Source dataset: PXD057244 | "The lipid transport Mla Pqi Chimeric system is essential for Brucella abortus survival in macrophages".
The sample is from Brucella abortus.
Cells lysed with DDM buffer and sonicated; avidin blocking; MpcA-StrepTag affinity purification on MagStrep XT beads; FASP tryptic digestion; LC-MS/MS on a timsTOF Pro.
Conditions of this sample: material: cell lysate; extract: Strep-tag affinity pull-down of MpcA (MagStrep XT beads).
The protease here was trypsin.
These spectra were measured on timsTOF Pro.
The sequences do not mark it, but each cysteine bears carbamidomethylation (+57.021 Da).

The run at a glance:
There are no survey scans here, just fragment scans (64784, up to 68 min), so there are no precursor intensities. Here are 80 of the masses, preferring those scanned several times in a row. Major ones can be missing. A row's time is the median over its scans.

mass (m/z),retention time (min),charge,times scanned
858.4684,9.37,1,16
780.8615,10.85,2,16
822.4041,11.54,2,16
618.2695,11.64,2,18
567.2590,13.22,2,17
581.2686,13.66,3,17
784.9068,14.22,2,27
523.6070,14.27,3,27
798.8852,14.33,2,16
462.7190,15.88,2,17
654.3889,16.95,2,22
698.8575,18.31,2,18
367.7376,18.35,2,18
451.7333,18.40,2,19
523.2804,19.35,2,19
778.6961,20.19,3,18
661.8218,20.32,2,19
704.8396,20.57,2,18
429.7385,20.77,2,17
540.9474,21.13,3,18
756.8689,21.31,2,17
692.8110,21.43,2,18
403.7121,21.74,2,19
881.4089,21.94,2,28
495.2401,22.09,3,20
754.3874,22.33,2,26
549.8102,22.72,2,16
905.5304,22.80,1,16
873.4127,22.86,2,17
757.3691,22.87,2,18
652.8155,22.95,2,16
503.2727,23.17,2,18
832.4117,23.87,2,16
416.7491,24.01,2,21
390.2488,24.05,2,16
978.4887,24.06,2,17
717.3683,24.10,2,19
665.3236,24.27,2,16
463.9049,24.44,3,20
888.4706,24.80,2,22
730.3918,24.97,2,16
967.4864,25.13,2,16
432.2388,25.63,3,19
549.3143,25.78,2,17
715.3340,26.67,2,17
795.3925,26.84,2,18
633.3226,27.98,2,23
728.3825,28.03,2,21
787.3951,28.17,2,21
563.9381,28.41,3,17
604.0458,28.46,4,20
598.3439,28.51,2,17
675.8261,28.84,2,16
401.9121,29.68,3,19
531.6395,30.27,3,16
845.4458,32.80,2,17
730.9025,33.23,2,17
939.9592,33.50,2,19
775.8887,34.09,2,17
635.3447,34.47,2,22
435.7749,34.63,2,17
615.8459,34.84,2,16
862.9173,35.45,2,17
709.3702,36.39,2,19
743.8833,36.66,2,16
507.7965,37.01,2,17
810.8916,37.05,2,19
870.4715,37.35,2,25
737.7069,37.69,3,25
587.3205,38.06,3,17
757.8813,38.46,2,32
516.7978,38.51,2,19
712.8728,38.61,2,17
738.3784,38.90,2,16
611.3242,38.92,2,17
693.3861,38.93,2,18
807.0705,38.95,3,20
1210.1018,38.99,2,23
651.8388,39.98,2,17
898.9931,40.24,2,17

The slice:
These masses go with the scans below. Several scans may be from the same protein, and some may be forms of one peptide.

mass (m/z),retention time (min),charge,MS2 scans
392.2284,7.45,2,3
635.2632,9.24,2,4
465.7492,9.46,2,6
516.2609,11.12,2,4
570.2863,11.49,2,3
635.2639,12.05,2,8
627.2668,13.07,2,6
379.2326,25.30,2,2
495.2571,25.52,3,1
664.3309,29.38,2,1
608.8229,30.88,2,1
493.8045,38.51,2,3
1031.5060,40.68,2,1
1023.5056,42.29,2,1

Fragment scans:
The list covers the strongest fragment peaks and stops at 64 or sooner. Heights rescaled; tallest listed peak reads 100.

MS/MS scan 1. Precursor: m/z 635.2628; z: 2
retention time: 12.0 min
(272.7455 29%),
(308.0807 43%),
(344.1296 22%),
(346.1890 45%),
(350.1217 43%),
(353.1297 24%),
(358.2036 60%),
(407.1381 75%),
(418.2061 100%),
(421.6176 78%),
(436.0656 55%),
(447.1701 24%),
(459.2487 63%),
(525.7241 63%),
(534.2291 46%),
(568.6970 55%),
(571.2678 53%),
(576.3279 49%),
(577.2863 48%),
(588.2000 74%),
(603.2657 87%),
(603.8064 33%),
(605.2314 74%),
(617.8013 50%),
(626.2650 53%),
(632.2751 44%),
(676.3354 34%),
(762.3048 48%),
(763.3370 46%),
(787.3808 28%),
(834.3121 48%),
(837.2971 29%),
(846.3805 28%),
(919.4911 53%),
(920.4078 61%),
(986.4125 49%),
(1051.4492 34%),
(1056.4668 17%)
Identified fragments:
418.2061 y4
920.4078 y10
534.2291 y11^2 +M[+15.9949]
350.1217 b3 +AMM[+15.9949]
407.1381 b4 +G
834.3121 b9-H2O
603.2657 precursor-CH4SO^2
626.2650 precursor-H2O^2
Matches: {"AMM[+15.9949]GTGEASGEGR": "about even", "AM[+15.9949]MGTGEASGEGR": "about even"}
The fragments leave the site open.

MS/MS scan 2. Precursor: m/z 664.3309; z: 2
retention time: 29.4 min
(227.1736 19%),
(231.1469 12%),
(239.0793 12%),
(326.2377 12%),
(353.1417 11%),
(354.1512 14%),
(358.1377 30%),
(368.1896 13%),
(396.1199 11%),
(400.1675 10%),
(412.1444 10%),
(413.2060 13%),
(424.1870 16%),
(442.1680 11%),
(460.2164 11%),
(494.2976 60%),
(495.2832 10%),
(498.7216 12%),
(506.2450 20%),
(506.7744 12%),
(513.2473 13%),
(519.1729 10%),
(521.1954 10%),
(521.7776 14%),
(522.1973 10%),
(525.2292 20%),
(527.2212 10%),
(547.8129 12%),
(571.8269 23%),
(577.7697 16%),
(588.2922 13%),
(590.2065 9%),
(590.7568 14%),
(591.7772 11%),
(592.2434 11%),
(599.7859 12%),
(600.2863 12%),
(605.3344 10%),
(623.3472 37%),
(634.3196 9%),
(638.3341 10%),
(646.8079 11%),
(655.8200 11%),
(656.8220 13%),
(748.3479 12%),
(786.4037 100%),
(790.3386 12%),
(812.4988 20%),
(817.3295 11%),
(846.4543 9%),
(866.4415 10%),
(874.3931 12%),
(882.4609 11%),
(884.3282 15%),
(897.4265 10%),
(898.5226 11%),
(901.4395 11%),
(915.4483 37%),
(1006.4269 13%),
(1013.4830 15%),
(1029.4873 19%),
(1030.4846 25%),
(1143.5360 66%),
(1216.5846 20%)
Identified fragments:
494.2976 y4
623.3472 y5 +E
786.4037 y6 +Y
915.4483 y7 +E
1029.4873 y8 +N
1143.5360 y9 +N
605.3344 y5-H2O
506.2450 y8-H2O^2
525.2292 b5-NH3
817.3295 b7-NH3
655.8200 precursor-NH3^2
358.1377 int. NNE
Matches: {"IANNEYEAYLK": "almost certain"}

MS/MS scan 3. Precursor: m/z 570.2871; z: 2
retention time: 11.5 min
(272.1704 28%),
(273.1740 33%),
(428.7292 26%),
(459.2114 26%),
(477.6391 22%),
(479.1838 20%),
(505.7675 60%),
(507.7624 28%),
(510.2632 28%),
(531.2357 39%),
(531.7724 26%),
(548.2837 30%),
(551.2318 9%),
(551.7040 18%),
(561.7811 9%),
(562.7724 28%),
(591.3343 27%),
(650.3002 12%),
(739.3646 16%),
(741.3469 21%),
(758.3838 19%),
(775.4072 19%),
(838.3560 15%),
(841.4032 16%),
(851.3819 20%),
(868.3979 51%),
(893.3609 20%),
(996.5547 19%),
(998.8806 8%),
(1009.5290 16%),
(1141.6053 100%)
Identified fragments:
272.1704 y2 +PR
428.7292 y7^2
505.7675 y9^2 +PG
739.3646 b7
868.3979 b8 +E
650.3002 b6-H2O
851.3819 b8-NH3
561.7811 precursor-NH3^2
Matches: {"EPGMRPAEPR": "highly likely"}

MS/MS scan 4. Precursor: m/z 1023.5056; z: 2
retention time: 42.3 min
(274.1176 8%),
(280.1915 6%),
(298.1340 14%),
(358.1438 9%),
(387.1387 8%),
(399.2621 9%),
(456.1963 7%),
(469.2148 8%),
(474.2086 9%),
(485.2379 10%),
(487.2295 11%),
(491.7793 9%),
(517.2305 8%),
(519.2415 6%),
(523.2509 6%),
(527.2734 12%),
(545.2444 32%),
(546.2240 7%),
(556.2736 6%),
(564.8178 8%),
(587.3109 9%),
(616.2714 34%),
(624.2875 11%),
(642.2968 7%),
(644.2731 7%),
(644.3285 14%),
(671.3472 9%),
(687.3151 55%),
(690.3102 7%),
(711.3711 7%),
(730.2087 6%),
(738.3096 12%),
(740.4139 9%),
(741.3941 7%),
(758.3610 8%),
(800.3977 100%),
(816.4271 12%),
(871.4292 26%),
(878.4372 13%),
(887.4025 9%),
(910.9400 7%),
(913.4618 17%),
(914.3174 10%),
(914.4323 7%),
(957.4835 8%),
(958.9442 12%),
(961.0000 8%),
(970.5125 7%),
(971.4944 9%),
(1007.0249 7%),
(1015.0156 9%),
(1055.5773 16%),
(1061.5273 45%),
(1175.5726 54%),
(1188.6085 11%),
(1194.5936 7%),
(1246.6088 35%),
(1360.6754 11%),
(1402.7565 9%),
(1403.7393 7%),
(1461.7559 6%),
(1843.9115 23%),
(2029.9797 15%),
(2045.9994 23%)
Identified fragments:
738.3096 y6
1061.5273 y9 +PLL
1175.5726 y10 +N
1246.6088 y11 +A
1843.9115 y18
274.1176 b3 +AMA
545.2444 b6 +AAE
616.2714 b7 +A
687.3151 b8 +A
800.3977 b9 +I
871.4292 b10 +A
671.3472 y12-H2O^2
878.4372 y17-NH3^2
913.4618 y18-H2O^2
2045.9994 precursor
Matches: {"AMAAAEAAIANPLLDETSMR": "highly likely"}

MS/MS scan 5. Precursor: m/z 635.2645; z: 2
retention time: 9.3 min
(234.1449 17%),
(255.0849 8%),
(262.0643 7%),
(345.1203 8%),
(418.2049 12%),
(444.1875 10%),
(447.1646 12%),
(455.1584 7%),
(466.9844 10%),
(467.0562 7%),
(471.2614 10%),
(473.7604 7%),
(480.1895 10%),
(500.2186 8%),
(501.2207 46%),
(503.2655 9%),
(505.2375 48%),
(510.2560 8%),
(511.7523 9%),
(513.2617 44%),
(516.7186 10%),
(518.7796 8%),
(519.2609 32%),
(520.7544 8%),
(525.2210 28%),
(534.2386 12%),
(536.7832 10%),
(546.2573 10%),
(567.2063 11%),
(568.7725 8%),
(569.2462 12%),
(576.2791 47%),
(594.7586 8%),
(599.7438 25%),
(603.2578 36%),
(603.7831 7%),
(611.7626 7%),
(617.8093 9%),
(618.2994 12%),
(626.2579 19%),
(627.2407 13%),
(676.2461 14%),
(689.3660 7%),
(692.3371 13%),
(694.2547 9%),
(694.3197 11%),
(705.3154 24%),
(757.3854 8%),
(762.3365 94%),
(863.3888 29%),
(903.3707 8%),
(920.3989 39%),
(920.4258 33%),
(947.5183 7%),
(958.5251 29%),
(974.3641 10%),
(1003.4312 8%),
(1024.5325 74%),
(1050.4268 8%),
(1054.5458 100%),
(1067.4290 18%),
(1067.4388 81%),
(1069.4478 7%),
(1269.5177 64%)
Identified fragments:
418.2049 y4
505.2375 y5 +S
576.2791 y6 +A
705.3154 y7 +E
762.3365 y8 +G
863.3888 y9 +T
920.3989 y10 +G
1067.4388 y11 +M[+15.9949]
599.7438 y12^2 +M
694.2547 b7
903.3707 y10-NH3
1050.4268 y11-NH3
525.2210 y11-H2O^2
444.1875 b5-CH4SO
676.2461 b7-H2O
626.2579 precursor-H2O^2
1269.5177 precursor
Matches: {"AMM[+15.9949]GTGEASGEGR": "highly likely"}

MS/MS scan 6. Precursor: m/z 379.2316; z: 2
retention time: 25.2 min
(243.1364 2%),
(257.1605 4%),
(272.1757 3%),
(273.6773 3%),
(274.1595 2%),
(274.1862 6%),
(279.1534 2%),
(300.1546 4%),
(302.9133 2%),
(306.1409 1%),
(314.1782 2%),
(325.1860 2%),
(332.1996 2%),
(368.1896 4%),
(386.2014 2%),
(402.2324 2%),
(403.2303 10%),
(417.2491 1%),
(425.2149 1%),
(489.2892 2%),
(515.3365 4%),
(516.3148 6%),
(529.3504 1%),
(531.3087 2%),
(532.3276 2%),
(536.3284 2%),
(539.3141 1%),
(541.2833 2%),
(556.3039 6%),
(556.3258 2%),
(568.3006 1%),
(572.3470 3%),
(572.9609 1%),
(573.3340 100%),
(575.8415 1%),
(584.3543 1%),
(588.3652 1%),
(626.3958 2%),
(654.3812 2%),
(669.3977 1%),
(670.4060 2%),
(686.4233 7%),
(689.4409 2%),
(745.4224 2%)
Identified fragments:
274.1862 y2 +VR
403.2303 y3 +E
516.3148 y4 +L
573.3340 y5 +G
686.4233 y6 +L
257.1605 y2-NH3
386.2014 y3-NH3
556.3039 y5-NH3
669.3977 y6-NH3
243.1364 int. LE
300.1546 int. GLE
Matches: {"ALGLEVR": "almost certain"}

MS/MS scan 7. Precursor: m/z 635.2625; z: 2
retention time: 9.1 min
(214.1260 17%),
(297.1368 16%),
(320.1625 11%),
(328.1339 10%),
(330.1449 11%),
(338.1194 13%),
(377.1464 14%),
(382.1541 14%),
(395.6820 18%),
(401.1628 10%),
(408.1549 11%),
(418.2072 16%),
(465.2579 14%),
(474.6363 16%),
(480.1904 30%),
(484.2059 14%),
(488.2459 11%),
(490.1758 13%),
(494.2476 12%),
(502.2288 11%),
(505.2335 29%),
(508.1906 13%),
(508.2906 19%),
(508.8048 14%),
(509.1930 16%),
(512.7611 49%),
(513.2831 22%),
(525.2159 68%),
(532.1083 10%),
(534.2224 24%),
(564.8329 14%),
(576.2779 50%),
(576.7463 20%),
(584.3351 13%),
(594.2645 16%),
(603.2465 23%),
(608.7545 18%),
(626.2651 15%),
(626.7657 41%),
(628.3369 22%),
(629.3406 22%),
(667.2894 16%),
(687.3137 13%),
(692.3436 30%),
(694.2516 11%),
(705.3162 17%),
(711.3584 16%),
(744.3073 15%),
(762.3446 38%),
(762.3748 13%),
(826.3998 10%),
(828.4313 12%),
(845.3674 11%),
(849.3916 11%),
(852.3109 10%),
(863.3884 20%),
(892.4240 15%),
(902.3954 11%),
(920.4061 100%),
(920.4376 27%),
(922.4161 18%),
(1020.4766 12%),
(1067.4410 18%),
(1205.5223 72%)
The same precursor as scan 5 and at about the same time. Shared peaks include that scan's y4, y5, y6, y7, y8, y9, y10 and y11.
Identified fragments:
418.2072 y4
505.2335 y5 +S
576.2779 y6 +A
705.3162 y7 +E
762.3446 y8 +G
863.3884 y9 +T
920.4061 y10 +G
1067.4410 y11 +M[+15.9949]
534.2224 y11^2
508.1906 b5
694.2516 b7 +GE
852.3109 b9 +AS
687.3137 y7-H2O
845.3674 y9-H2O
902.3954 y10-H2O
502.2288 y11-CH4SO^2
525.2159 y11-H2O^2
490.1758 b5-H2O
626.2651 precursor-H2O^2
Matches: {"AMM[+15.9949]GTGEASGEGR": "almost certain"}

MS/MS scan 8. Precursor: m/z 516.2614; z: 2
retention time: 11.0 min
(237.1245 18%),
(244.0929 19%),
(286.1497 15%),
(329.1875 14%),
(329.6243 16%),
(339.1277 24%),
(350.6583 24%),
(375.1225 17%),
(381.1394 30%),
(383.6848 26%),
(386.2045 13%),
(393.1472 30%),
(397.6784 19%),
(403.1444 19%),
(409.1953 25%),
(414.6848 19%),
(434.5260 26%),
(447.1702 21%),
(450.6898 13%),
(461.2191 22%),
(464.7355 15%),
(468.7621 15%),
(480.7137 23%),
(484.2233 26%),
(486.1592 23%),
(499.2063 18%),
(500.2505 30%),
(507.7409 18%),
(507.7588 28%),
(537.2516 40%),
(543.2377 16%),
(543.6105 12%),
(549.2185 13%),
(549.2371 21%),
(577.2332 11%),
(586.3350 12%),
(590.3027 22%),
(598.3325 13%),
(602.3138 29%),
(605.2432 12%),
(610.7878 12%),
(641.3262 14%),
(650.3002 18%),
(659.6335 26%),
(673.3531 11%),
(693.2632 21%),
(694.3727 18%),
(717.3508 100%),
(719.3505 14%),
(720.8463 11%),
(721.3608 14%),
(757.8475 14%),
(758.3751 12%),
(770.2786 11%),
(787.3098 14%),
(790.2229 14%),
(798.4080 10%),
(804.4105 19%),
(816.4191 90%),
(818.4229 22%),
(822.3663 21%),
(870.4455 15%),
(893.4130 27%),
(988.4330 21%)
Identified fragments: no assignments
Matches: unidentified

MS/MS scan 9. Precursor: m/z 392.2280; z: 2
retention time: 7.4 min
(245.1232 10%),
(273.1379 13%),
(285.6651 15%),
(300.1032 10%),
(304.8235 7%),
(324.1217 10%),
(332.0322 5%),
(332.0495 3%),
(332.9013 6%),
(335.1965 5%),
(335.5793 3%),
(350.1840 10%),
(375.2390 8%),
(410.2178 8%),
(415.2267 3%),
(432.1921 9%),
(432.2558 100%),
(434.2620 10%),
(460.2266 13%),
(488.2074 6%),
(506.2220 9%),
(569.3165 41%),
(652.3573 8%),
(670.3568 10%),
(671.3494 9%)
Identified fragments:
375.2390 y3 +LSR
432.2558 y4 +G
569.3165 y5 +H
670.3568 y6 +T
245.1232 y2-NH3
415.2267 y4-NH3
652.3573 y6-H2O
Matches: {"LTHGLSR": "almost certain"}

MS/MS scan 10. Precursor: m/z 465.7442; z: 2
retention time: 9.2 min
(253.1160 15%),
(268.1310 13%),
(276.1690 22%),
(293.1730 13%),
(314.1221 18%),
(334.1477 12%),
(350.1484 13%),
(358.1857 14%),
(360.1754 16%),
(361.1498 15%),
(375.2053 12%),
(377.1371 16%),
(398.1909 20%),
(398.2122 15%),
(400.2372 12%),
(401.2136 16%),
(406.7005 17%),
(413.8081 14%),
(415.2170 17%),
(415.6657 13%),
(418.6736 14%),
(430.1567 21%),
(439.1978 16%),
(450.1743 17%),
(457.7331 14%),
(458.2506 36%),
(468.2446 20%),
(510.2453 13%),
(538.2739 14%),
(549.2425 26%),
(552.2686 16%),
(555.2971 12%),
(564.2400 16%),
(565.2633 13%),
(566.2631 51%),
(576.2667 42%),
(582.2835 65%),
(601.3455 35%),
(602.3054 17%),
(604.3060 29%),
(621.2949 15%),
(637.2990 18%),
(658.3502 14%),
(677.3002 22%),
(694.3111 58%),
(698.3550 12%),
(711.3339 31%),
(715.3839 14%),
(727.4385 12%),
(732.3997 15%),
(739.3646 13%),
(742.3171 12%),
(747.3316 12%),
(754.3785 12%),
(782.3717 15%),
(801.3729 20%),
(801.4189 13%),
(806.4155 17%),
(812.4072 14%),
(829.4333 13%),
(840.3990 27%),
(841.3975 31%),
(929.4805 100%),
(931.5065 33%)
Identified fragments:
601.3455 y5
715.3839 y6 +N
829.4333 y7 +N
415.2170 y7^2
566.2631 b5
637.2990 b6 +A
276.1690 y2-H2O
698.3550 y6-NH3
812.4072 y7-NH3
406.7005 y7-NH3^2
450.1743 b4-NH3
549.2425 b5-NH3
538.2739 a5
Matches: {"TNNHVAFK": "almost certain"}

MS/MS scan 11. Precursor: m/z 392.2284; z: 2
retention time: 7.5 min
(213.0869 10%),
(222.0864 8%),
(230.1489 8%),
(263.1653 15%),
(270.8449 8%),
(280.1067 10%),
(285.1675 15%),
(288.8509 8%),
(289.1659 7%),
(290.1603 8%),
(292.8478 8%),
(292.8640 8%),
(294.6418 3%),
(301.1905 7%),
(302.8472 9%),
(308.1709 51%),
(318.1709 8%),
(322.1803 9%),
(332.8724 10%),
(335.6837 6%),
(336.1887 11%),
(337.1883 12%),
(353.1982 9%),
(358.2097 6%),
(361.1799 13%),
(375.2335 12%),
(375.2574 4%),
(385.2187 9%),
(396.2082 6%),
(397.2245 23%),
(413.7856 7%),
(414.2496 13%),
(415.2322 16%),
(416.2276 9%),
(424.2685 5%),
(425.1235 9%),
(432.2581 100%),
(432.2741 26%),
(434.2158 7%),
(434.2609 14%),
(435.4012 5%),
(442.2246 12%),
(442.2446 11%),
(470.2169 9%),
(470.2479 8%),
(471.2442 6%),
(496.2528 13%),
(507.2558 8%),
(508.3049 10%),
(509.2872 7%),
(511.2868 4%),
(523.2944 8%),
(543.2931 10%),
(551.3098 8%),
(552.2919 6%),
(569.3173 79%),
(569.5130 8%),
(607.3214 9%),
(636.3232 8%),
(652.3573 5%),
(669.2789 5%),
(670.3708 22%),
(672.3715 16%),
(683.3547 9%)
Same precursor as scan 9 and at about the same time. The peaks in common include that scan's y3, y4, y5 and y6.
Identified fragments:
375.2335 y3 +LSR
432.2581 y4 +G
569.3173 y5 +H
670.3708 y6 +T
335.6837 y6^2
358.2097 y3-NH3
414.2496 y4-H2O
415.2322 y4-NH3
551.3098 y5-H2O
552.2919 y5-NH3
652.3573 y6-H2O
308.1709 int. HGL
Matches: {"LTHGLSR": "almost certain"}

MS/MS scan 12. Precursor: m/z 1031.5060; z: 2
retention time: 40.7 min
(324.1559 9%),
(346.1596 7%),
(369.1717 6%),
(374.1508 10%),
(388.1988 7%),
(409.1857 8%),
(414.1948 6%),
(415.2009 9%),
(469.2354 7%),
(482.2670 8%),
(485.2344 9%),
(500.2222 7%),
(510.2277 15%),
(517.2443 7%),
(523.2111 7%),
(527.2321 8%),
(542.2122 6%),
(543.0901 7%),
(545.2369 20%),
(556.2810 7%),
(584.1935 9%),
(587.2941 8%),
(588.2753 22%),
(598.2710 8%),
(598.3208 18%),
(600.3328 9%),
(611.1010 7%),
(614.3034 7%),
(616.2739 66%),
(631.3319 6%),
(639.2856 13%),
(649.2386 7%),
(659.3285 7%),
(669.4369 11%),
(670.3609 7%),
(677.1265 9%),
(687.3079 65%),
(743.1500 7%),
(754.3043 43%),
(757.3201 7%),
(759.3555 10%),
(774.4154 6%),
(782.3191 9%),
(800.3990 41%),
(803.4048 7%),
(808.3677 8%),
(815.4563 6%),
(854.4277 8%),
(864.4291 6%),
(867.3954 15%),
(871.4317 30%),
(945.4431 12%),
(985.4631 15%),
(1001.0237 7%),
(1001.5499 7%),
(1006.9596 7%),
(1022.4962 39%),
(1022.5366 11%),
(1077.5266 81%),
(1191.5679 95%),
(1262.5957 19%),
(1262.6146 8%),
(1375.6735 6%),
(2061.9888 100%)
Compared with scan 4, the neutral mass is about 16.00 Da heavier. The peaks in common include scan 4's b6, b7, b8, b9 and b10. Shifted by that mass: that scan's y6 to 754.3043, y9 to 1077.5266, y10 to 1191.5679, y11 to 1262.5957.
Identified fragments:
409.1857 y3 +SM[+15.9949]R
510.2277 y4 +T
639.2856 y5 +E
754.3043 y6 +D
867.3954 y7 +L
1077.5266 y9 +PL
1191.5679 y10 +N
1262.5957 y11 +A
1375.6735 y12 +I
545.2369 b6
616.2739 b7 +A
687.3079 b8 +A
800.3990 b9 +I
871.4317 b10 +A
985.4631 b11 +N
527.2321 b6-H2O
598.2710 b7-H2O
517.2443 a6
588.2753 a7
1022.4962 precursor-H2O^2
2061.9888 precursor
Matches: {"AMAAAEAAIANPLLDETSM[+15.9949]R": "almost certain"}

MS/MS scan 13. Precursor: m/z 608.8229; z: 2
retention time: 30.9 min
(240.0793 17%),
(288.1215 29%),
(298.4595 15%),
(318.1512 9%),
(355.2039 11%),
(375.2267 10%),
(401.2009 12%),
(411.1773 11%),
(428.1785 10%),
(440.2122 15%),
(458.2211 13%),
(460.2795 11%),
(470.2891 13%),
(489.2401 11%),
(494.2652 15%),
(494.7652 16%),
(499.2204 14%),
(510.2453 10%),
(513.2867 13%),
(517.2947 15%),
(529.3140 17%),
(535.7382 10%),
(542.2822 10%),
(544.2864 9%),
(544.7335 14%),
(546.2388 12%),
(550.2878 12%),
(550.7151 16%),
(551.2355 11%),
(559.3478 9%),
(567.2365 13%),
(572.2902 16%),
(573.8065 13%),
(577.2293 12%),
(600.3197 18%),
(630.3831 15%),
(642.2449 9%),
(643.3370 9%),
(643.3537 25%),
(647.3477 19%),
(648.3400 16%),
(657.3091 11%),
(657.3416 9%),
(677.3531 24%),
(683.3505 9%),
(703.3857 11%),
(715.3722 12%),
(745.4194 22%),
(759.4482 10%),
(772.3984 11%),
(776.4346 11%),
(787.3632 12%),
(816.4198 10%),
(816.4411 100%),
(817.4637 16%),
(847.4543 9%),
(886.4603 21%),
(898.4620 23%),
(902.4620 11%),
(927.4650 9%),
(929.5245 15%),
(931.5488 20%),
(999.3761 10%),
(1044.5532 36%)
Identified fragments:
517.2947 y4
816.4411 y7 +GIE
929.5245 y8 +L
1044.5532 y9 +D
401.2009 b4
458.2211 b5 +G
440.2122 b5-H2O
Matches: {"TADLGIEELQK": "almost certain"}

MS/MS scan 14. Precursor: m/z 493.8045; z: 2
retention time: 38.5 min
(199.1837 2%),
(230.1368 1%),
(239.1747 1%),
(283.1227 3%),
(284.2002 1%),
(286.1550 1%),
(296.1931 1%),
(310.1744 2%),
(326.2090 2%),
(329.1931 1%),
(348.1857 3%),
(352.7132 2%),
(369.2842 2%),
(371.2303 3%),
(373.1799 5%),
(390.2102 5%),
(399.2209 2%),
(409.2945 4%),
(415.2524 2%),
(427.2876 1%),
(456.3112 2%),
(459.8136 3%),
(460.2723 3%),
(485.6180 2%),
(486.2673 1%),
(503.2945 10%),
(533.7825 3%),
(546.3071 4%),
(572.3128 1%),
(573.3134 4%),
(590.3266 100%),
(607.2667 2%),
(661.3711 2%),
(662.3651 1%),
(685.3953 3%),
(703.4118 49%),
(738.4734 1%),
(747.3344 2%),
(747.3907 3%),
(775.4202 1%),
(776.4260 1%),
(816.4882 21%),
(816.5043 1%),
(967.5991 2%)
Identified fragments:
390.2102 y4
503.2945 y5 +I
590.3266 y6 +S
703.4118 y7 +I
816.4882 y8 +L
284.2002 b3 +GLL
373.1799 y4-NH3
486.2673 y5-NH3
572.3128 y6-H2O
685.3953 y7-H2O
415.2524 int. ISIT
Matches: {"GLLISITGGR": "almost certain"}

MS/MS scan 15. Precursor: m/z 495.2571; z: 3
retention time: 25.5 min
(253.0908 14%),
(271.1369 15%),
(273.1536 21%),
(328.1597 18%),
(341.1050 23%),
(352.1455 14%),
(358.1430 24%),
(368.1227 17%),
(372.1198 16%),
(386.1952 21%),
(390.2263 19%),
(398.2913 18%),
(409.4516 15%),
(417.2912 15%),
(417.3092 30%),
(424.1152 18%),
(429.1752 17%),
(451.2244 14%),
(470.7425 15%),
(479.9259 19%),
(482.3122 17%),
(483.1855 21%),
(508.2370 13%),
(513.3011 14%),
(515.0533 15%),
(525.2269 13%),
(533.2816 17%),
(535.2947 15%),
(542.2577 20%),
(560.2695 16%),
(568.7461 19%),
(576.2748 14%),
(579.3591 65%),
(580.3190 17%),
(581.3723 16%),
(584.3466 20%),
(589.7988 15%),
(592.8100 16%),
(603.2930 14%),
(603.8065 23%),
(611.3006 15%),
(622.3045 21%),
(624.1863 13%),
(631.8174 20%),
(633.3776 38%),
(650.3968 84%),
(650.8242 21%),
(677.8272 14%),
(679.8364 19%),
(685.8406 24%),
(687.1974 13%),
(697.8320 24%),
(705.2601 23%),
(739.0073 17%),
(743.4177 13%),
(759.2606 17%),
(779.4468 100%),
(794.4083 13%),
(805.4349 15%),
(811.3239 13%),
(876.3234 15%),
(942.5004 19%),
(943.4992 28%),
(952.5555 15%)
Compared with scan 2, this peptide measures about 156.10 Da heavier. Moved by the same mass: scan 2's y4 to 650.3968 (y5 here), y5 to 779.4468 (y6 here), y6 to 942.5004 (y7 here).
Identified fragments:
579.3591 y4
650.3968 y5 +A
779.4468 y6 +E
390.2263 y6^2
942.5004 y7 +Y
685.8406 y11^2
542.2577 b5
398.2913 y3-H2O
633.3776 y5-NH3
525.2269 b5-NH3
429.1752 int. ANNE
Matches: {"IANNEYEAYLKR": "highly likely"}

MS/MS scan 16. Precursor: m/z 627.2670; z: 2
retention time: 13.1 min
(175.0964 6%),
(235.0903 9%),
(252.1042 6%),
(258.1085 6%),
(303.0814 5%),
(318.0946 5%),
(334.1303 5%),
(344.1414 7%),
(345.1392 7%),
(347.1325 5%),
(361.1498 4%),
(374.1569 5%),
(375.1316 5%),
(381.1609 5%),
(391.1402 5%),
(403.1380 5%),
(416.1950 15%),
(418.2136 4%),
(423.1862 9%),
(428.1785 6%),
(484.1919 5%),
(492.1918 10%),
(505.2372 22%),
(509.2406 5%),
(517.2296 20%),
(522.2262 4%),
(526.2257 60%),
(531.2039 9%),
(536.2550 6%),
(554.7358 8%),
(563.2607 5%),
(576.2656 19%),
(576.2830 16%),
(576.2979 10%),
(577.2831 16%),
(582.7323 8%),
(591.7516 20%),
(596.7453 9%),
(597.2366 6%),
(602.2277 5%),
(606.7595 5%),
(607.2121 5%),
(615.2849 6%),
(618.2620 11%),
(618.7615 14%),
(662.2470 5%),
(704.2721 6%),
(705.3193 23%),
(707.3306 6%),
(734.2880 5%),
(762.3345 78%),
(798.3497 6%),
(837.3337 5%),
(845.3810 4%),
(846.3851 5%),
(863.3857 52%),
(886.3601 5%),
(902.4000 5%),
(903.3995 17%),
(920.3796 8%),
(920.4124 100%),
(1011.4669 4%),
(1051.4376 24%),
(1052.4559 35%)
Relative to scan 7, this peptide measures about 15.99 Da lighter. The peaks in common include scan 7's y5, y6, y7, y8, y9 and y10. Shifted by that mass, divided by the ion's charge: scan 7's b5 to 492.1918, y11 to 1051.4376, y11^2 to 526.2257.
Identified fragments:
505.2372 y5
576.2656 y6 +A
705.3193 y7 +E
762.3345 y8 +G
863.3857 y9 +T
920.4124 y10 +G
1051.4376 y11 +M
526.2257 y11^2
591.7516 y12^2 +M
334.1303 b3 +AMM
391.1402 b4 +G
492.1918 b5 +T
845.3810 y9-H2O
423.1862 y9-H2O^2
902.4000 y10-H2O
517.2296 y11-H2O^2
582.7323 y12-H2O^2
531.2039 b6-H2O
618.2620 precursor-H2O^2
618.7615 precursor-NH3^2
258.1085 int. GEA
345.1392 int. GTGE
Matches: {"AMMGTGEASGEGR": "almost certain"}

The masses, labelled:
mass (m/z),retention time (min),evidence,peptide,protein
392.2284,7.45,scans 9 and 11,LTHGLSR,ftsZ
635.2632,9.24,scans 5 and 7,AMM[+15.9949]GTGEASGEGR,ftsZ
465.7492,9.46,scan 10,TNNHVAFK,Fosfomycin resistance family protein (Q577X7)
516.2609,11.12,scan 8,not assigned,-
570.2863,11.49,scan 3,EPGMRPAEPR,ftsZ
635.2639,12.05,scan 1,AMM[+15.9949]GTGEASGEGR (site uncertain),ftsZ
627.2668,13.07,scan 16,AMMGTGEASGEGR,ftsZ
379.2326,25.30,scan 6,ALGLEVR,Fosfomycin resistance family protein (Q577X7)
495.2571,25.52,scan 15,IANNEYEAYLKR,Fosfomycin resistance family protein (Q577X7)
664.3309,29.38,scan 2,IANNEYEAYLK,Fosfomycin resistance family protein (Q577X7)
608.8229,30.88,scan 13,TADLGIEELQK,ftsZ
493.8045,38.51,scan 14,GLLISITGGR,ftsZ
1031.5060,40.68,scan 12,AMAAAEAAIANPLLDETSM[+15.9949]R,ftsZ
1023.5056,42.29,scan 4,AMAAAEAAIANPLLDETSMR,ftsZ

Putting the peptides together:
- Scans 1, 3, 4, 5, 7, 9, 11, 12, 13, 14 and 16: 6 peptides of Cell division protein FtsZ (ftsZ, Q57C84). These scans cover residues 149-159, 227-259, 263-272, 489-495 and 512-521 of its 566 residues.
- Scans 2, 6, 10 and 15: 4 peptides of Fosfomycin resistance family protein (BruAb2_0646, Q577X7). These scans cover residues 70-89 and 92-98 of its 139 residues.